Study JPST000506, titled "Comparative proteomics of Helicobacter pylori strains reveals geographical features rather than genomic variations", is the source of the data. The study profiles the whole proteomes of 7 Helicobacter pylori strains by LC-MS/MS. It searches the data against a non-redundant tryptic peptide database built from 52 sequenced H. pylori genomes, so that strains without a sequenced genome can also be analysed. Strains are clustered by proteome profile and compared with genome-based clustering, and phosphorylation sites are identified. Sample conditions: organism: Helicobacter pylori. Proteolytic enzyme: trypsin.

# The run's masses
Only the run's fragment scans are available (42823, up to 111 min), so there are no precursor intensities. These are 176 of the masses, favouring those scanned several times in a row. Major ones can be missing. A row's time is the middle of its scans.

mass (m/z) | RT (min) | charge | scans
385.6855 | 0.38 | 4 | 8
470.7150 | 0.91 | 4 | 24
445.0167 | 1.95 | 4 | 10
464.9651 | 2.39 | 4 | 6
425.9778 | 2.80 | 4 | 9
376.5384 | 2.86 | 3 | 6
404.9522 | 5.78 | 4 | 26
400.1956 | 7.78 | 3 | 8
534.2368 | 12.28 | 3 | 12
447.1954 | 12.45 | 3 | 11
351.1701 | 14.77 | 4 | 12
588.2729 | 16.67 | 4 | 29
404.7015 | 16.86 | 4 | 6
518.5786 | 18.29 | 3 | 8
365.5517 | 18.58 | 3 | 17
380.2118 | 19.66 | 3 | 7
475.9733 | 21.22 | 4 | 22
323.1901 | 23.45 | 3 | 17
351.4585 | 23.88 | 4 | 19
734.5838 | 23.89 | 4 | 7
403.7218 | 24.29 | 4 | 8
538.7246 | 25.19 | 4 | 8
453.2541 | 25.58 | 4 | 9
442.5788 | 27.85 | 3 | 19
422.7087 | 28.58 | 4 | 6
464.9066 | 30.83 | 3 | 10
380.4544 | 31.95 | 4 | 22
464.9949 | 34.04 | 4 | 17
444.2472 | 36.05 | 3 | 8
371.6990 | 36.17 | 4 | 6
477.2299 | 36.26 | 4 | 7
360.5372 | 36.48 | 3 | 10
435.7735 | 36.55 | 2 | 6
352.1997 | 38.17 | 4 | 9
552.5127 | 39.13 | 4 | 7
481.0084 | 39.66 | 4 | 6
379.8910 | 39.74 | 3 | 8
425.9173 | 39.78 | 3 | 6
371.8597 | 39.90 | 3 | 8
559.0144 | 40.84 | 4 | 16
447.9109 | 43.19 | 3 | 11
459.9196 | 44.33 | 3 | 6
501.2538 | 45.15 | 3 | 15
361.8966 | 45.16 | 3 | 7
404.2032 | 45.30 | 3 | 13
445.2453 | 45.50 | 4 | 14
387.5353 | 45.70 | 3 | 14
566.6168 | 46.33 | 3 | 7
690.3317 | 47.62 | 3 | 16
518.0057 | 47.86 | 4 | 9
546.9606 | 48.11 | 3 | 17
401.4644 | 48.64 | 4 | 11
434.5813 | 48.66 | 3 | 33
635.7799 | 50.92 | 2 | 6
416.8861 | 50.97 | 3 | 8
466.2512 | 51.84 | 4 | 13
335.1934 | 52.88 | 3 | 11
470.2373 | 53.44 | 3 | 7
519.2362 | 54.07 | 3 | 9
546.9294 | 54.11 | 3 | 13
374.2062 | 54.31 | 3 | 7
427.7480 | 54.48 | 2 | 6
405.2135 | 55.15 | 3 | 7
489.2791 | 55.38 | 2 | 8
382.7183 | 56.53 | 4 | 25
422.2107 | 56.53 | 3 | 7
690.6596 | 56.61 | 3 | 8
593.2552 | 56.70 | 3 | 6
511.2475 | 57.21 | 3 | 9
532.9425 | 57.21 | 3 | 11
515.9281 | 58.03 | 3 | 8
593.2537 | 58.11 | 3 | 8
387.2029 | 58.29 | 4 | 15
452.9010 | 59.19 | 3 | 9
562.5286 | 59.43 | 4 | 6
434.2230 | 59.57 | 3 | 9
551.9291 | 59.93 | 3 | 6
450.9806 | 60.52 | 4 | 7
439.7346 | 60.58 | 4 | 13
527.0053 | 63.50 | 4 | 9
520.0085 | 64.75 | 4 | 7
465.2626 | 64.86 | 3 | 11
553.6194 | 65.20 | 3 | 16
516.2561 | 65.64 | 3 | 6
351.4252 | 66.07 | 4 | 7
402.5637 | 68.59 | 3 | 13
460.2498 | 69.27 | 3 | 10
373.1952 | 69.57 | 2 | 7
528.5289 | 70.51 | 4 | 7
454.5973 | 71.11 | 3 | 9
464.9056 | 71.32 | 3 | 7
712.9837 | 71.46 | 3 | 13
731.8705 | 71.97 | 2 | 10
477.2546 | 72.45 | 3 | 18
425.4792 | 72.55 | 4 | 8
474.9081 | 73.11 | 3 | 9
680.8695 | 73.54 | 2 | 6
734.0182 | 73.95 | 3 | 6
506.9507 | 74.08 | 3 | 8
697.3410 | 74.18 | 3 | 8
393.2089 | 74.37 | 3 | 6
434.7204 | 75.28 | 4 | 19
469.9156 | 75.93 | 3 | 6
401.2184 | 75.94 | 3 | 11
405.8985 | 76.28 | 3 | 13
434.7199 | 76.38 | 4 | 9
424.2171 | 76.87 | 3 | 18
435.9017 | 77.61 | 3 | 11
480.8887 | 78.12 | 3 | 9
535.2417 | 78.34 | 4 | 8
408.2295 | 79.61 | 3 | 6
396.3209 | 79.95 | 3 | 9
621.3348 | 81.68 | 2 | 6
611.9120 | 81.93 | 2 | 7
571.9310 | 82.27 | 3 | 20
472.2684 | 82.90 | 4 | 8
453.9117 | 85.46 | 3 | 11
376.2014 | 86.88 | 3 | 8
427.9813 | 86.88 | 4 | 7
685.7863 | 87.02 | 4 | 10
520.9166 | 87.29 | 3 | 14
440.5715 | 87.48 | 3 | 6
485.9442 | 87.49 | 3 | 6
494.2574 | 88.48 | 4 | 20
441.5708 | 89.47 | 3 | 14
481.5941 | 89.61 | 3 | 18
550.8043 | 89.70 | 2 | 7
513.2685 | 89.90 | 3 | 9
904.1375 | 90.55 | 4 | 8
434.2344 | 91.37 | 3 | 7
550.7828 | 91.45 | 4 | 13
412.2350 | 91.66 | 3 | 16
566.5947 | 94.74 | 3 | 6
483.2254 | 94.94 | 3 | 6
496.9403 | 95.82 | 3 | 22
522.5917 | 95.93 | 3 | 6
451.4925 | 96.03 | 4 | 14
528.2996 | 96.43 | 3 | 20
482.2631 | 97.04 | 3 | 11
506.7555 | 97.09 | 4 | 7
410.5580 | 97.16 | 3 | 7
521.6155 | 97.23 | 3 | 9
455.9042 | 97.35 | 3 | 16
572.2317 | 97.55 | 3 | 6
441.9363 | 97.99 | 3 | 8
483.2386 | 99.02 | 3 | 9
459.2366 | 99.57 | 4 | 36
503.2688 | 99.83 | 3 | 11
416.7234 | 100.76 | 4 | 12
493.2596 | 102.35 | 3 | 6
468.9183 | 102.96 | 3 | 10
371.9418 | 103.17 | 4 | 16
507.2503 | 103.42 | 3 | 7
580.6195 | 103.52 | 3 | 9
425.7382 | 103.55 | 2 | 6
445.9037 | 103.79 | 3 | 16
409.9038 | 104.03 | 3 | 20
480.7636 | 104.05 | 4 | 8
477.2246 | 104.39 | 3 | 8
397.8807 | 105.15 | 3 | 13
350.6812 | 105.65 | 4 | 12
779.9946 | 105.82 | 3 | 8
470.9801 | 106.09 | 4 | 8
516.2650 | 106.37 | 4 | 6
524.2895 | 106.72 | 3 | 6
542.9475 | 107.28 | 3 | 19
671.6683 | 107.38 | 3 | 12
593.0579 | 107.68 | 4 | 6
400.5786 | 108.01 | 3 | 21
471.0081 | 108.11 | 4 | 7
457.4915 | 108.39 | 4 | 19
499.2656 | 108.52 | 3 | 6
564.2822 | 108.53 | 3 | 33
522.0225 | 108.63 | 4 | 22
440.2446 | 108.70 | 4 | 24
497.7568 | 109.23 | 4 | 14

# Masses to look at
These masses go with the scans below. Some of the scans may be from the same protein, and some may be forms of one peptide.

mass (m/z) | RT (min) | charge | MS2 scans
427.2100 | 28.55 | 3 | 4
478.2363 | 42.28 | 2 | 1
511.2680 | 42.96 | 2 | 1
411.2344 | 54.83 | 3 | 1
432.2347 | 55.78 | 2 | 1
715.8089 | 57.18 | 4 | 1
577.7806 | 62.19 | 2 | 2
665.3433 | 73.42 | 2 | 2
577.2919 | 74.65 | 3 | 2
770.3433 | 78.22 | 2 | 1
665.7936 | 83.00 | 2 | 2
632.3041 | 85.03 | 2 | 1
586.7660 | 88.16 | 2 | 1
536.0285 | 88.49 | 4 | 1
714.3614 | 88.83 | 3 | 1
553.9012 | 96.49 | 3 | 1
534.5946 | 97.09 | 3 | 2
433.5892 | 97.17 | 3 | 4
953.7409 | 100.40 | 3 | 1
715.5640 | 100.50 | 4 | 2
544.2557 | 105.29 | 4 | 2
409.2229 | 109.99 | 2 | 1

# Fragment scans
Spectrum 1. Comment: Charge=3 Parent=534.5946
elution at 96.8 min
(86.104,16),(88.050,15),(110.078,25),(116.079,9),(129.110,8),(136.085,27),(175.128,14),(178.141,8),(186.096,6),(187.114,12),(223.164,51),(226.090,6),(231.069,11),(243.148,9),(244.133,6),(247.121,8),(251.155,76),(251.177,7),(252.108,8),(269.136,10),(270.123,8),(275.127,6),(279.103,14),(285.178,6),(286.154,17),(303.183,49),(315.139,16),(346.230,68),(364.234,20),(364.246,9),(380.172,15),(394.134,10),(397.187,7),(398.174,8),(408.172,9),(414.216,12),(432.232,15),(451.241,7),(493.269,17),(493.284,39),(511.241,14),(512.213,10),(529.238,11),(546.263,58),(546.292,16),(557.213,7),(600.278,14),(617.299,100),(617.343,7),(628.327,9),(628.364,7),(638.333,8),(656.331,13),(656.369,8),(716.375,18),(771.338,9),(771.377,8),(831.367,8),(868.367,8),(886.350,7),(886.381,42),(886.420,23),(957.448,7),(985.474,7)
First choice: HLLEYDDVANEQR (secure, 99%)
Source protein: Protein translocase subunit SecA (secA, O25475)
Fragment assignments: [(617.299, "y5"), (346.230, "b3-H2O"), (546.263, "y4"), (303.183, "y2"), (886.381, "b7"), (493.284, "b4"), (364.234, "b3"), (716.375, "y6"), (286.154, "y2-NH3"), (600.278, "y5-NH3"), (656.331, "b5"), (414.216, "y3-H2O"), (529.238, "y4-NH3"), (638.333, "b5-H2O"), (868.367, "b7-H2O"), (771.377, "b6"), (985.474, "b8")]

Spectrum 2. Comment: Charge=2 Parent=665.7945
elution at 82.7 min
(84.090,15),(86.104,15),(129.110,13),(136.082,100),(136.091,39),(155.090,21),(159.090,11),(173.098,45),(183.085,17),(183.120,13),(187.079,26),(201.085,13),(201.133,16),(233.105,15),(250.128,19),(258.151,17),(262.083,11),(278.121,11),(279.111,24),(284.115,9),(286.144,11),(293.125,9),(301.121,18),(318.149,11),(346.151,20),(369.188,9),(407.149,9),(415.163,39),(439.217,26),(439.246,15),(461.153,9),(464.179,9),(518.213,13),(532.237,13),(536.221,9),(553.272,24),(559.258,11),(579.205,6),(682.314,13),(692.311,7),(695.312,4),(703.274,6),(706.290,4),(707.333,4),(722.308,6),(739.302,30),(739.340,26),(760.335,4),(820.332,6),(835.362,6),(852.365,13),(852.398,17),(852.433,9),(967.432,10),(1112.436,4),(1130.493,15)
First choice: EAYDLGENYEK (secure, 99%)
Source protein: a variant or close relative of Adenylosuccinate synthetase (purA, P56137)
Fragment assignments: [(739.340, "y6"), (439.217, "y3"), (553.272, "y4"), (852.398, "y7"), (1130.493, "y9"), (201.085, "b2"), (682.314, "y5"), (967.432, "y8"), (722.308, "y6-NH3")]

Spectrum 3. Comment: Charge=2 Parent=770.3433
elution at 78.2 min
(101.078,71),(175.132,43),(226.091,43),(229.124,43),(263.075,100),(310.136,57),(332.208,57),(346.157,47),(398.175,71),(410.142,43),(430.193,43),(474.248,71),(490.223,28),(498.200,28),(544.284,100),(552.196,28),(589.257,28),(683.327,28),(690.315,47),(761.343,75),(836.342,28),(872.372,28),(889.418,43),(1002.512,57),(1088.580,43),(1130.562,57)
First choice: M[Oxidation]DFQLQATDNNAR (secure, 99%)
Source protein: Queuine tRNA-ribosyltransferase (tgt, O08314)
Fragment assignments: [(263.075, "b2"), (761.343, "y7"), (474.248, "y4"), (1130.562, "y10"), (1002.512, "y9"), (690.315, "y6"), (889.418, "y8"), (410.142, "b3"), (589.257, "y5"), (872.372, "y8-NH3")]

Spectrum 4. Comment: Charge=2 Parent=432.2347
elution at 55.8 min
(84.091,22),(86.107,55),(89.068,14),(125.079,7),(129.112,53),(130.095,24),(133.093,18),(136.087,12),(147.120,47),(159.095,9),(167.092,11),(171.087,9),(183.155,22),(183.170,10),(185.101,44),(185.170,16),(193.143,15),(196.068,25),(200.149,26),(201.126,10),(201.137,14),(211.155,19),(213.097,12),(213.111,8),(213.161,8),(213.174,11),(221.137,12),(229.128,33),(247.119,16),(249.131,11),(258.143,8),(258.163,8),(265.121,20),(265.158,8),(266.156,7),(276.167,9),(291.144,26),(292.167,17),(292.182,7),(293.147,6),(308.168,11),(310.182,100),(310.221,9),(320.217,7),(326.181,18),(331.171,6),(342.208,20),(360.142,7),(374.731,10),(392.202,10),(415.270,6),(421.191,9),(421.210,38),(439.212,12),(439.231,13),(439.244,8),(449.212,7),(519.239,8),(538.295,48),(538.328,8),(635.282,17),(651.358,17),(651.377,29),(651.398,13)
First choice: DPLVEYK (probable, 95%)
Source protein: Protein translocase subunit SecA (secA, O25475)
Fragment assignments: [(310.182, "y2"), (538.295, "y4"), (421.210, "y3-H2O"), (651.377, "y5"), (292.167, "y2-H2O"), (439.212, "y3"), (293.147, "y2-NH3")]

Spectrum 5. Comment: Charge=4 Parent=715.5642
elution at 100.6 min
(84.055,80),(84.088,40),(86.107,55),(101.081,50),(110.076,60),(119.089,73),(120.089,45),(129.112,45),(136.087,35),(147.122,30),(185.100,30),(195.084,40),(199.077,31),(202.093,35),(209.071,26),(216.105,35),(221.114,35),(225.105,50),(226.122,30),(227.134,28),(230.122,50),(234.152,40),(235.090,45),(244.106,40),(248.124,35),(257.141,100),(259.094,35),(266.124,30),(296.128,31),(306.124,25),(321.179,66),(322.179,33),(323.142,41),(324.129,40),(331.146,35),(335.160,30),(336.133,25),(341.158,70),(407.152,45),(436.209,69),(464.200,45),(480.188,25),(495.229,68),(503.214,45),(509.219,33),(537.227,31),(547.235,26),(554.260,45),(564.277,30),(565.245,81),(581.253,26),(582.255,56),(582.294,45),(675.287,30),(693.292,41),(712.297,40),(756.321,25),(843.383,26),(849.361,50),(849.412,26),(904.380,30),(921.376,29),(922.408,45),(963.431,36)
First choice: TQQHSPQDLSNEETTEANHFEDSSK (favoured, 75%); TQQHSPQDLSNEEATETNHFEDSSK (outside chance, 15%)
Source protein: a variant or close relative of Cag pathogenicity island protein (HP0527, Q75XH1), if the peptide is right
Fragment assignments under the best match: [(565.245, "y5"), (436.209, "y4"), (495.229, "b4"), (321.179, "y3"), (582.255, "b5"), (849.361, "y7"), (922.408, "b8"), (963.431, "y8"), (248.124, "b4^2"), (509.219, "y9-NH3^2"), (904.380, "b8-H2O"), (547.235, "y5-H2O")]

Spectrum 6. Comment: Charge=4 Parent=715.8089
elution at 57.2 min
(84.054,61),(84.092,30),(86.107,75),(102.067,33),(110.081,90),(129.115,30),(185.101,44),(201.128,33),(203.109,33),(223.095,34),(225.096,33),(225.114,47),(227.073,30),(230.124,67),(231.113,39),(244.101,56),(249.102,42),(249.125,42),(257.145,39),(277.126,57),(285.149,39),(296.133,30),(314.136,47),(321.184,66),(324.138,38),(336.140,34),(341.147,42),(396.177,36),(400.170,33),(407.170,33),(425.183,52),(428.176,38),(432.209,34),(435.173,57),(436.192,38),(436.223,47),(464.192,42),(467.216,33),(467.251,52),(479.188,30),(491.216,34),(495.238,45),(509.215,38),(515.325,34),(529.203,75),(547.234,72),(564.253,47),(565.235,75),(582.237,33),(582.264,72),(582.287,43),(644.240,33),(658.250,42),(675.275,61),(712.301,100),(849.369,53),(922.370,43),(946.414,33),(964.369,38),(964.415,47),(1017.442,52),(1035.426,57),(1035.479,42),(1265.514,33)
First choice: TQQHSPQDLSNEETTEAN[Deamidated]HFEDSSK (favoured, 80%)
Source protein: a variant or close relative of Cag pathogenicity island protein (HP0527, Q75XH1), if the peptide is right
Fragment assignments: [(712.301, "y6"), (529.203, "internal-N[Deamidated]HFE"), (565.235, "b5-NH3"), (547.234, "y5-H2O"), (582.264, "b5"), (675.275, "y12-NH3^2"), (1035.426, "y9"), (849.369, "y7"), (425.183, "y7^2"), (1017.442, "y9-H2O"), (564.253, "b5-H2O"), (964.415, "y8"), (495.238, "b4"), (341.147, "b3-NH3"), (1035.479, "b9"), (509.215, "y9-H2O^2"), (428.176, "internal-SPQD"), (1265.514, "y11")]

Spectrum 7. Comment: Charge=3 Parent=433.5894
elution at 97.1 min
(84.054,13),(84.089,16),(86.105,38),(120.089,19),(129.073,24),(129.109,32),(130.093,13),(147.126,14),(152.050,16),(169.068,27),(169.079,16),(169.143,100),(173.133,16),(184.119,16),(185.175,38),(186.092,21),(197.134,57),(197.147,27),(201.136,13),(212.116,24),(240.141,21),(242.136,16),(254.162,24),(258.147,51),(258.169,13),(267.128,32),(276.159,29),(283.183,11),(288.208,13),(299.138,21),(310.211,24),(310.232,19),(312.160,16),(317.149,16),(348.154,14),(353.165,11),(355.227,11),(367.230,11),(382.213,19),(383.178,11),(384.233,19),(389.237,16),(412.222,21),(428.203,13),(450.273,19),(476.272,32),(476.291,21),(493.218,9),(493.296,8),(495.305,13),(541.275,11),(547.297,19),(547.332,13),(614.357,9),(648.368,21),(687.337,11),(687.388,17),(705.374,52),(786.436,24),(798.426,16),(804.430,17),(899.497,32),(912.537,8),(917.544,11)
First choice: GQPVLVGTASIEK (secure, 99%)
Source protein: Protein translocase subunit SecA (secA, O25475)
Fragment assignments: [(705.374, "y7"), (258.147, "y2-H2O"), (476.272, "y4"), (276.159, "y2"), (786.436, "y8-H2O"), (648.368, "y6"), (450.273, "y9-H2O^2"), (382.213, "b4"), (804.430, "y8"), (317.149, "internal-GTAS"), (389.237, "y3"), (495.305, "b5"), (917.544, "y9")]

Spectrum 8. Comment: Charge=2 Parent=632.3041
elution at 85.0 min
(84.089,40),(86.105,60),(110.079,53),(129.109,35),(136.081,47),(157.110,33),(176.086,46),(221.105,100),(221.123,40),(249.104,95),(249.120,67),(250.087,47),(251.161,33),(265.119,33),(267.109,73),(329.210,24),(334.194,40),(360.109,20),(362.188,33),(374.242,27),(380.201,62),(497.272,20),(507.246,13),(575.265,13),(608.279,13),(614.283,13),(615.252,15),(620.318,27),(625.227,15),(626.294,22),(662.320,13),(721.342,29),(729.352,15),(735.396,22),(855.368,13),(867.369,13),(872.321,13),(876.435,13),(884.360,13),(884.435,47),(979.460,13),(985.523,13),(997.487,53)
First choice: EHLYTMDNLK (secure, 99%)
Source protein: Protein translocase subunit SecA (secA, O25475)
Fragment assignments: [(267.109, "b2"), (997.487, "y8"), (884.435, "y7"), (362.188, "b3-H2O"), (721.342, "y6"), (374.242, "y3"), (620.318, "y5"), (626.294, "b5-H2O")]

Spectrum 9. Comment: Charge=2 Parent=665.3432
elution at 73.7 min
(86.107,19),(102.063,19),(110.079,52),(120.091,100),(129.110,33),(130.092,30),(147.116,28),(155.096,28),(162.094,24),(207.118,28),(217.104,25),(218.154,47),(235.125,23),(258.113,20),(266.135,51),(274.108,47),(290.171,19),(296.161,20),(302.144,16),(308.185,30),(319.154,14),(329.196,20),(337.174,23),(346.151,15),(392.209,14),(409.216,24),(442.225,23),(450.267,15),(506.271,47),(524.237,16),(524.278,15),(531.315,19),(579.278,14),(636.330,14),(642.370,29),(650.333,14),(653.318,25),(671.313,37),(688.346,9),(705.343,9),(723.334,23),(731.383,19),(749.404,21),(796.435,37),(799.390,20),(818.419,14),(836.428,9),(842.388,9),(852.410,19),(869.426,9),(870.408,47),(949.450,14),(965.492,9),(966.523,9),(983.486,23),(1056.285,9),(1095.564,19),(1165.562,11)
First choice: FSEGLHQALEAK (secure, 99%)
Source protein: Protein translocase subunit SecA (secA, O25475)
Fragment assignments: [(870.408, "b8"), (671.313, "b6"), (796.435, "y7"), (983.486, "b9"), (852.410, "b8-H2O"), (531.315, "y5"), (1095.564, "y10"), (1165.562, "b11-H2O"), (965.492, "b9-H2O"), (966.523, "y9")]

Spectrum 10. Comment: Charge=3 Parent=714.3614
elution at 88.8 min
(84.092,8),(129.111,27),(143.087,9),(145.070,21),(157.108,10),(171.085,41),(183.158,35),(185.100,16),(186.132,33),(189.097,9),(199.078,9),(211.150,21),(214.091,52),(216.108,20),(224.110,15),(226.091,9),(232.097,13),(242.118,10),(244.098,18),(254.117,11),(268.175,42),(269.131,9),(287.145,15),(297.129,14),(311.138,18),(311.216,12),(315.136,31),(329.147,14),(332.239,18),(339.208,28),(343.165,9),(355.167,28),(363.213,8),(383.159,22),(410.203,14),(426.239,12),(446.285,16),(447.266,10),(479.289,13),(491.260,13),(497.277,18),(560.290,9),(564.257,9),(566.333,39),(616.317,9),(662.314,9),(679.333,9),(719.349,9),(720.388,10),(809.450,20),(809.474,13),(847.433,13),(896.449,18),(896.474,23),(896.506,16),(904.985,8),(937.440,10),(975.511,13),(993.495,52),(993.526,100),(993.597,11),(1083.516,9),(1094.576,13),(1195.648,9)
First choice: SGSTPLGASTSTTPSGSVSFGKK (probable, 90%)
Source protein: Pyruvate ferredoxin oxidoreductase (DD776_06115, A0A0L0Q4W7)
Fragment assignments: [(993.526, "y10"), (566.333, "y5"), (896.474, "y9"), (809.450, "y8"), (497.277, "y10^2"), (896.449, "y19-NH3^2"), (329.147, "internal-PSGS"), (975.511, "y10-H2O"), (232.097, "b3"), (479.289, "y4"), (847.433, "y18-H2O^2"), (1094.576, "y11"), (426.239, "internal-PLGAS"), (1195.648, "y12"), (904.985, "y19^2")]

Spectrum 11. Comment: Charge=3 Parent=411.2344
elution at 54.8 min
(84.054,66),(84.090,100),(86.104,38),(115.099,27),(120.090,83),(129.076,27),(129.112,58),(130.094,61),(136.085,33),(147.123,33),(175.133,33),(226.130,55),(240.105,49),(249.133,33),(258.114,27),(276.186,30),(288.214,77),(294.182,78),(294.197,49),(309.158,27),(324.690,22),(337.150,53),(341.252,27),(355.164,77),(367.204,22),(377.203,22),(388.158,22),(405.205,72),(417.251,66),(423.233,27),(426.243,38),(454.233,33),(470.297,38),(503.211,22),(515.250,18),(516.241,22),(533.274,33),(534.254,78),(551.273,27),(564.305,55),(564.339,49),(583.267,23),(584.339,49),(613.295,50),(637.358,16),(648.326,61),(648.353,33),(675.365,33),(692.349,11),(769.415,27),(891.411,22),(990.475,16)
First choice: LKVENPQEFK (secure, 99%)
Source protein: Transcription termination factor Rho (rho, P56466)
Fragment assignments: [(294.182, "y2"), (534.254, "y4-NH3"), (405.205, "y3-H2O"), (648.326, "y5"), (584.339, "b5"), (470.297, "b4"), (533.274, "y4-H2O"), (341.252, "b3"), (551.273, "y4"), (891.411, "y7"), (990.475, "y8")]

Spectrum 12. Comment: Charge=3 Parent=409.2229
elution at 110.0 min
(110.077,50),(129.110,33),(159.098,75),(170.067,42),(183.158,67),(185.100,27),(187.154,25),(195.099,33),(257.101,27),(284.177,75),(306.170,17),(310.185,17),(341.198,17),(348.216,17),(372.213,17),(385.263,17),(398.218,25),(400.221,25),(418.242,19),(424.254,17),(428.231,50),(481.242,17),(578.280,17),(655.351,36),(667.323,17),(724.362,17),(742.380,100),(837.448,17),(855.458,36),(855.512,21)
First choice: WSPLSGGLSGHK (secure, 99%)
Source protein: CDP-diacylglycerol pyrophosphatase (cdh, A0AAD1G468)
Fragment assignments: [(742.380, "y8"), (284.177, "y2"), (428.231, "y4"), (655.351, "y7"), (855.458, "y9"), (341.198, "y3"), (667.323, "b7-H2O"), (724.362, "y8-H2O"), (837.448, "y9-H2O")]

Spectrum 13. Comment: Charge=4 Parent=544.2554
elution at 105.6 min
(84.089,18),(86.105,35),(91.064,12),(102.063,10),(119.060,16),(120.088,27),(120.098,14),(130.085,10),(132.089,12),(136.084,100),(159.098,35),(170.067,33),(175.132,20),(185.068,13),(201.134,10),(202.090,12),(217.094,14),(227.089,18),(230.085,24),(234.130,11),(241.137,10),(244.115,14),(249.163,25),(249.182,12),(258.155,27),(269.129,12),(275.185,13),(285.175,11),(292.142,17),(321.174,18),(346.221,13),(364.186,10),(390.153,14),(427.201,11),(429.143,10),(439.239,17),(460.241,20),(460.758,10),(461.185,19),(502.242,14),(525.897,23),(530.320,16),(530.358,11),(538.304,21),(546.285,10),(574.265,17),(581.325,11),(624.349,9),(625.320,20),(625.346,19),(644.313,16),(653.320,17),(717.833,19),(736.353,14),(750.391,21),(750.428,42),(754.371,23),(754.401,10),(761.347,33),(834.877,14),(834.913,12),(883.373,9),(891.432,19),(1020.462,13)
First choice: YLDNFSEEREHESVTYR (secure, 99%)
Source protein: Protein translocase subunit SecA (secA, O25475)
Fragment assignments: [(761.347, "y12^2"), (249.163, "a2"), (754.371, "y6"), (538.304, "y4"), (625.320, "y5"), (717.833, "y11^2"), (891.432, "y7"), (653.320, "y10^2"), (644.313, "y10-H2O^2"), (736.353, "y6-H2O"), (834.877, "y13^2"), (1020.462, "y8"), (364.186, "a3")]

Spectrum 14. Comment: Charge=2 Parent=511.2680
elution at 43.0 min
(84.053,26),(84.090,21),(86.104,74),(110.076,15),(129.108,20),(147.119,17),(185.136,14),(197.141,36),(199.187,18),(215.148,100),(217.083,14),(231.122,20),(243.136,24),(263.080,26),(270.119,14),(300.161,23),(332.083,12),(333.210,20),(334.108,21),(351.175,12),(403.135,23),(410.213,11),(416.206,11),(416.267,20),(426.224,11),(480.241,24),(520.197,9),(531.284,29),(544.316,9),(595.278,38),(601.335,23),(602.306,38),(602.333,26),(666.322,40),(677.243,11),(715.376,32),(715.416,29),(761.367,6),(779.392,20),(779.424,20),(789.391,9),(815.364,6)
First choice: ELLADM[Oxidation]SVK (secure, 99%)
Source protein: Cag pathogenicity island protein (HP0527, Q75XH1)
Fragment assignments: [(666.322, "y6"), (595.278, "y5"), (243.136, "b2"), (480.241, "y4"), (333.210, "y3"), (779.392, "y7")]

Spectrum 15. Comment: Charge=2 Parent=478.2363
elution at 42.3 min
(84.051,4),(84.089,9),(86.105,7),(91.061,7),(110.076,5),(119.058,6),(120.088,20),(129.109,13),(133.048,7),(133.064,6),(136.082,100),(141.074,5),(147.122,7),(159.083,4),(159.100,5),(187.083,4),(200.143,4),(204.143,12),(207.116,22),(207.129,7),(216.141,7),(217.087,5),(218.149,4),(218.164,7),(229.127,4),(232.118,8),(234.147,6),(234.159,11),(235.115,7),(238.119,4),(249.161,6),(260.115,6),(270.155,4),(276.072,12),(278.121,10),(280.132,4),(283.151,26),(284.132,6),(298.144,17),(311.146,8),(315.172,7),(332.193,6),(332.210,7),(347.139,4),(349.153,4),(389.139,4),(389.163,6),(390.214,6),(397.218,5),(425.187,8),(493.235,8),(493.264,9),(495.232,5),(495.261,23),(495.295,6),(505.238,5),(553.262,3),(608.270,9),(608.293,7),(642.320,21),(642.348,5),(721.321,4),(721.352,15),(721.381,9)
First choice: AYLDC[Carbamidomethyl]VSK (probable, 90%)
Source protein: Cag pathogenicity island protein (HP0527, Q75XH1)
Fragment assignments: [(207.116, "a2"), (721.352, "y6"), (608.270, "y5"), (493.235, "y4"), (234.147, "y2"), (238.119, "y4-H2O^2")]

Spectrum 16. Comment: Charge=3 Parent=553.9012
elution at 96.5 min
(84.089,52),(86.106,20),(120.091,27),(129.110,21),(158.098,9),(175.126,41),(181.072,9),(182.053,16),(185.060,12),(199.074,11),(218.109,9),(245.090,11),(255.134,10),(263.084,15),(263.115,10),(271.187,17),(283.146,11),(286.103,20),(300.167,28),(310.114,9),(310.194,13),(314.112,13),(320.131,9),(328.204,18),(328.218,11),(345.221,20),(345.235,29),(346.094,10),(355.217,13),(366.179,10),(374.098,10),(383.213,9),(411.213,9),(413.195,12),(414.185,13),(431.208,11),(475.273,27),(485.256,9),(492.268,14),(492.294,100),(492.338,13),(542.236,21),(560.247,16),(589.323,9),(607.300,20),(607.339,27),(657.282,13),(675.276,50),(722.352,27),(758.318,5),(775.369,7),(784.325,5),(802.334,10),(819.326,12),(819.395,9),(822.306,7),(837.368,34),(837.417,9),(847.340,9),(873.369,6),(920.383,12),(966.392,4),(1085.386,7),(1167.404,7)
First choice: unassigned
Some peaks fit a peptide that may have been co-isolated: KGNMEDM[Oxidation]DDDFGLR, charge 3, m/z 553.57; its peaks: b3 300.167, b4 431.208, y4 492.294, b5 560.247, b6 675.276, y6 722.352

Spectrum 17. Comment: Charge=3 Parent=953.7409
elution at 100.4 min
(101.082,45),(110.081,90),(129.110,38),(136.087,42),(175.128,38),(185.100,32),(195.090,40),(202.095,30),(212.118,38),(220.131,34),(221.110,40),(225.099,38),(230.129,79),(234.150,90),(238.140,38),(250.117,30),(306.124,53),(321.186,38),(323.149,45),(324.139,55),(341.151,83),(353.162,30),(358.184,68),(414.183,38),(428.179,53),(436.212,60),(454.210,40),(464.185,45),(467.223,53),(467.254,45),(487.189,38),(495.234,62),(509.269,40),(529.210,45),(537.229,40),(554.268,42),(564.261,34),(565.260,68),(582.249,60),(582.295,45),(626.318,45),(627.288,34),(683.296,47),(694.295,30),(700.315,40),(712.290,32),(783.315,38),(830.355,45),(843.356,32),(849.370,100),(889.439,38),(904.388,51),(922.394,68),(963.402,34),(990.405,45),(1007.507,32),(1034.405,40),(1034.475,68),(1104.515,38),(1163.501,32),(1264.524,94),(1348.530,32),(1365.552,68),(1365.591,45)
First choice: TQQHSPQDLSNEETTEANHFEDSSK (probable, 90%)
Source protein: a variant or close relative of Cag pathogenicity island protein (HP0527, Q75XH1)
Fragment assignments: [(849.370, "y7"), (1264.524, "y11"), (341.151, "b3-NH3"), (922.394, "b8"), (495.234, "b4"), (436.212, "y4"), (582.249, "y10^2"), (904.388, "b8-H2O"), (683.296, "b12^2"), (1365.591, "b12"), (1104.515, "b10-H2O"), (564.261, "b5-H2O"), (963.402, "y8"), (1163.501, "y10"), (1348.530, "b24-NH3^2"), (694.295, "y6-H2O")]

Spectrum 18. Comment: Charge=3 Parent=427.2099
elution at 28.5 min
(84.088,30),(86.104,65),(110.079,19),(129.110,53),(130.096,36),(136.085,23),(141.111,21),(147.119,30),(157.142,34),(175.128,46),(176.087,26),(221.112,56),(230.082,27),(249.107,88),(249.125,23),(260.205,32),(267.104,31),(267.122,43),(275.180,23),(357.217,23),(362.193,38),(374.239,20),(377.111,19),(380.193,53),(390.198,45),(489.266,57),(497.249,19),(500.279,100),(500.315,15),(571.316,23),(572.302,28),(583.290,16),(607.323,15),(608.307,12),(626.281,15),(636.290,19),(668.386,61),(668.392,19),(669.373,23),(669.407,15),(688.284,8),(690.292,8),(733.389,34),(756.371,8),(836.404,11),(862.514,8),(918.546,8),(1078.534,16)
First choice: EHLYTM[Oxidation]DNLK (probable, 90%)
Source protein: Protein translocase subunit SecA (secA, O25475)
Fragment assignments: [(489.266, "y4"), (380.193, "b3"), (572.302, "y5-CH4SO"), (374.239, "y3")]

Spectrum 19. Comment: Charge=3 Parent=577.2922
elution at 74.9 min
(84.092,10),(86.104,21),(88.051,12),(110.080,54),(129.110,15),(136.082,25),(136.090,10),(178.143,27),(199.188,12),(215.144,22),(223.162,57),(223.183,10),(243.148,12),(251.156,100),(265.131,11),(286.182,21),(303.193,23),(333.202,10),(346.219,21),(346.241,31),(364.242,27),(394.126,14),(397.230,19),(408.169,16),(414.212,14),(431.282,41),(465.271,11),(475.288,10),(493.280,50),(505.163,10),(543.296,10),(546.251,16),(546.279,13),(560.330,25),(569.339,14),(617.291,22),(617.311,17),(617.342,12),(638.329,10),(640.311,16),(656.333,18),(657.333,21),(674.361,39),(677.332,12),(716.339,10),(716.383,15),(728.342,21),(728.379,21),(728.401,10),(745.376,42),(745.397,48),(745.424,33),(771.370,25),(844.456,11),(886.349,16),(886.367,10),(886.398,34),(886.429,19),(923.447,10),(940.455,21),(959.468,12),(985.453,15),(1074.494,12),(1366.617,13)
Compared with scan 1, the neutral mass is about 128.09 Da heavier. Recurring here: scan 1's b4, b5, b6, b7 and b8. Moved by the same mass: that scan's y4 to 674.361 (y5 here), y5 to 745.397 (y6 here), y6 to 844.456 (y7 here).
First choice: HLLEYDDVANEQRK (secure, 99%)
Source protein: Protein translocase subunit SecA (secA, O25475)
Fragment assignments: [(493.280, "b4"), (745.397, "y6"), (674.361, "y5"), (886.398, "b7"), (771.370, "b6"), (728.379, "y6-NH3"), (286.182, "y2-NH3"), (346.219, "b3-H2O"), (657.333, "y5-NH3"), (656.333, "b5"), (985.453, "b8"), (394.126, "internal-YDD"), (414.212, "internal-EQR"), (1366.617, "y11"), (844.456, "y7"), (543.296, "y4-NH3"), (638.329, "b5-H2O")]

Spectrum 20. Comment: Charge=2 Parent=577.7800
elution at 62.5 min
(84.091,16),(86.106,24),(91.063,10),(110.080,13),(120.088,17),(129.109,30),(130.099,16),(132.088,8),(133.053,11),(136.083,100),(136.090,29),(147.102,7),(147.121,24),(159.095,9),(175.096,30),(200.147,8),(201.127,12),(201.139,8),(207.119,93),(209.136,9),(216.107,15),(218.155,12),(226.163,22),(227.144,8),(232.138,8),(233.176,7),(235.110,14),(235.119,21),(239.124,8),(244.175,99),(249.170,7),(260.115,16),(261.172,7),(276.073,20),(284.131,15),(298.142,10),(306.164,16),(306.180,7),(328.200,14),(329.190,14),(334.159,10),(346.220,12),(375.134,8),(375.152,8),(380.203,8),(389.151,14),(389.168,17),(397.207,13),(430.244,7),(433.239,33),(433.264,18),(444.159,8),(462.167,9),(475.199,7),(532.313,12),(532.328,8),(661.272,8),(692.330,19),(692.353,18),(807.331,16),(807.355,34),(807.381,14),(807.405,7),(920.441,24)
First choice: AYLDC[Carbamidomethyl]VSQAK (probable, 90%)
Source protein: Cag pathogenicity island protein (HP0527, Q75XH1)
Fragment assignments: [(807.355, "y7"), (433.239, "y4"), (920.441, "y8"), (692.330, "y6"), (235.110, "b2"), (532.313, "y5")]

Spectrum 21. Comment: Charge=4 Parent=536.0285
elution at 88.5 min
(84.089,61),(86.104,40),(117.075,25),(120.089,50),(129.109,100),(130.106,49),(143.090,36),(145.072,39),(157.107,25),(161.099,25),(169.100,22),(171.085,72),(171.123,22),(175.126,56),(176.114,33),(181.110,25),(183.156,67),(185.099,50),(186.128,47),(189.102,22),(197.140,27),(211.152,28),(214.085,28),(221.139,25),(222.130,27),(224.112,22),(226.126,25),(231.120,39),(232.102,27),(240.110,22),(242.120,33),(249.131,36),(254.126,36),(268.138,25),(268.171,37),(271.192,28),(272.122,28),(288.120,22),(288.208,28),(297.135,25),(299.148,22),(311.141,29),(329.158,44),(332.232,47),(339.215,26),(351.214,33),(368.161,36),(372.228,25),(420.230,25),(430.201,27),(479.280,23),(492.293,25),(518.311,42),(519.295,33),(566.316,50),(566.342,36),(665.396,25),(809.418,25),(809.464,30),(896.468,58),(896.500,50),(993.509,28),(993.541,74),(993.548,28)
Same neutral mass as scan 10, at another charge and at about the same time. The peaks in common include scan 10's y5, y8, y9 and y10.
First choice: SGSTPLGASTSTTPSGSVSFGKK (probable, 90%)
Source protein: Pyruvate ferredoxin oxidoreductase (DD776_06115, A0A0L0Q4W7)
Fragment assignments: [(993.541, "y10"), (896.468, "y9"), (332.232, "y3"), (566.342, "y5"), (809.464, "y8"), (214.085, "b3-H2O"), (430.201, "b5"), (665.396, "y6")]

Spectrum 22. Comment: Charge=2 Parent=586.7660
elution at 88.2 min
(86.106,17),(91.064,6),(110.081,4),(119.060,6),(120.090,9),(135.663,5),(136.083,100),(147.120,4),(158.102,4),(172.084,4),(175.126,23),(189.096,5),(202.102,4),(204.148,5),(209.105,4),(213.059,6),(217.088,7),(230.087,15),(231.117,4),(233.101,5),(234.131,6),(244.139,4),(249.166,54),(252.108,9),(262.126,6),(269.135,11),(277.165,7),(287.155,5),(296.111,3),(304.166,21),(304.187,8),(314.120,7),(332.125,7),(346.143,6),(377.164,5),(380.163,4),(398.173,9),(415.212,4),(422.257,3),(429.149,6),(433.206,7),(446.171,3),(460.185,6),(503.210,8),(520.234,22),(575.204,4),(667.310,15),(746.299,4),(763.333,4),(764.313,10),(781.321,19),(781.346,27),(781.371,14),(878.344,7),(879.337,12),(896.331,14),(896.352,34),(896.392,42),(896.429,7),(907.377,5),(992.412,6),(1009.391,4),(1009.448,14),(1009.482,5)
First choice: YLDNFSEER (secure, 99%)
Source protein: Protein translocase subunit SecA (secA, O25475)
Fragment assignments: [(896.392, "y7"), (781.346, "y6"), (520.234, "y4"), (304.166, "y2"), (667.310, "y5"), (1009.448, "y8"), (879.337, "y7-NH3"), (764.313, "y6-NH3"), (252.108, "y4-NH3^2"), (503.210, "y4-NH3"), (433.206, "y3"), (763.333, "y6-H2O")]

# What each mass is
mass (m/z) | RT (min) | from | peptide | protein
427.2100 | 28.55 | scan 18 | EHLYTM[Oxidation]DNLK | secA
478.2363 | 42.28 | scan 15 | AYLDC[Carbamidomethyl]VSK | Cag pathogenicity island protein (Q75XH1)
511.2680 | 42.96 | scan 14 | ELLADM[Oxidation]SVK | Cag pathogenicity island protein (Q75XH1)
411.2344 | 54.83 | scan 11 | LKVENPQEFK | rho
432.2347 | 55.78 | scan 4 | DPLVEYK | secA
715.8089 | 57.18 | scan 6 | TQQHSPQDLSNEETTEAN[Deamidated]HFEDSSK (uncertain) | a variant or close relative of Cag pathogenicity island protein (Q75XH1), if the peptide is right
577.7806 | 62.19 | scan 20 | AYLDC[Carbamidomethyl]VSQAK | Cag pathogenicity island protein (Q75XH1)
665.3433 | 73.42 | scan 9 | FSEGLHQALEAK | secA
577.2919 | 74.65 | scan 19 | HLLEYDDVANEQRK | secA
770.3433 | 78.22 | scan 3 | M[Oxidation]DFQLQATDNNAR | tgt
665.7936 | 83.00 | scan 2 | EAYDLGENYEK | a variant or close relative of purA
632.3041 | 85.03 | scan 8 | EHLYTMDNLK | secA
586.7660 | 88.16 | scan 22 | YLDNFSEER | secA
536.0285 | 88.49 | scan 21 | SGSTPLGASTSTTPSGSVSFGKK | Pyruvate ferredoxin oxidoreductase (A0A0L0Q4W7)
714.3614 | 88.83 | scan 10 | SGSTPLGASTSTTPSGSVSFGKK | Pyruvate ferredoxin oxidoreductase (A0A0L0Q4W7)
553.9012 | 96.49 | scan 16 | unknown | -
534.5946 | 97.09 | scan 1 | HLLEYDDVANEQR | secA
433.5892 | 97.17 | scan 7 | GQPVLVGTASIEK | secA
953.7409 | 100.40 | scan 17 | TQQHSPQDLSNEETTEANHFEDSSK | a variant or close relative of Cag pathogenicity island protein (Q75XH1)
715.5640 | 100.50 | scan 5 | TQQHSPQDLSNEETTEANHFEDSSK (uncertain) | a variant or close relative of Cag pathogenicity island protein (Q75XH1), if the peptide is right
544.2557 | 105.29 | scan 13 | YLDNFSEEREHESVTYR | secA
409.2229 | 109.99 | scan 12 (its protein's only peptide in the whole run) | WSPLSGGLSGHK | cdh (rests on one peptide)

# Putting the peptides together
- Scans 1, 4, 7, 8, 9, 13, 18, 19 and 22: 8 peptides of Protein translocase subunit SecA (secA, O25475). These scans cover residues 338-349, 438-450, 604-617, 733-742, 754-760 and 799-815 of its 865 residues.
- Scans 14, 15, 17 and 20: 4 peptides of Cag pathogenicity island protein (HP0527, Q75XH1) or of its close relatives. Scans 5 and 6 may belong here too.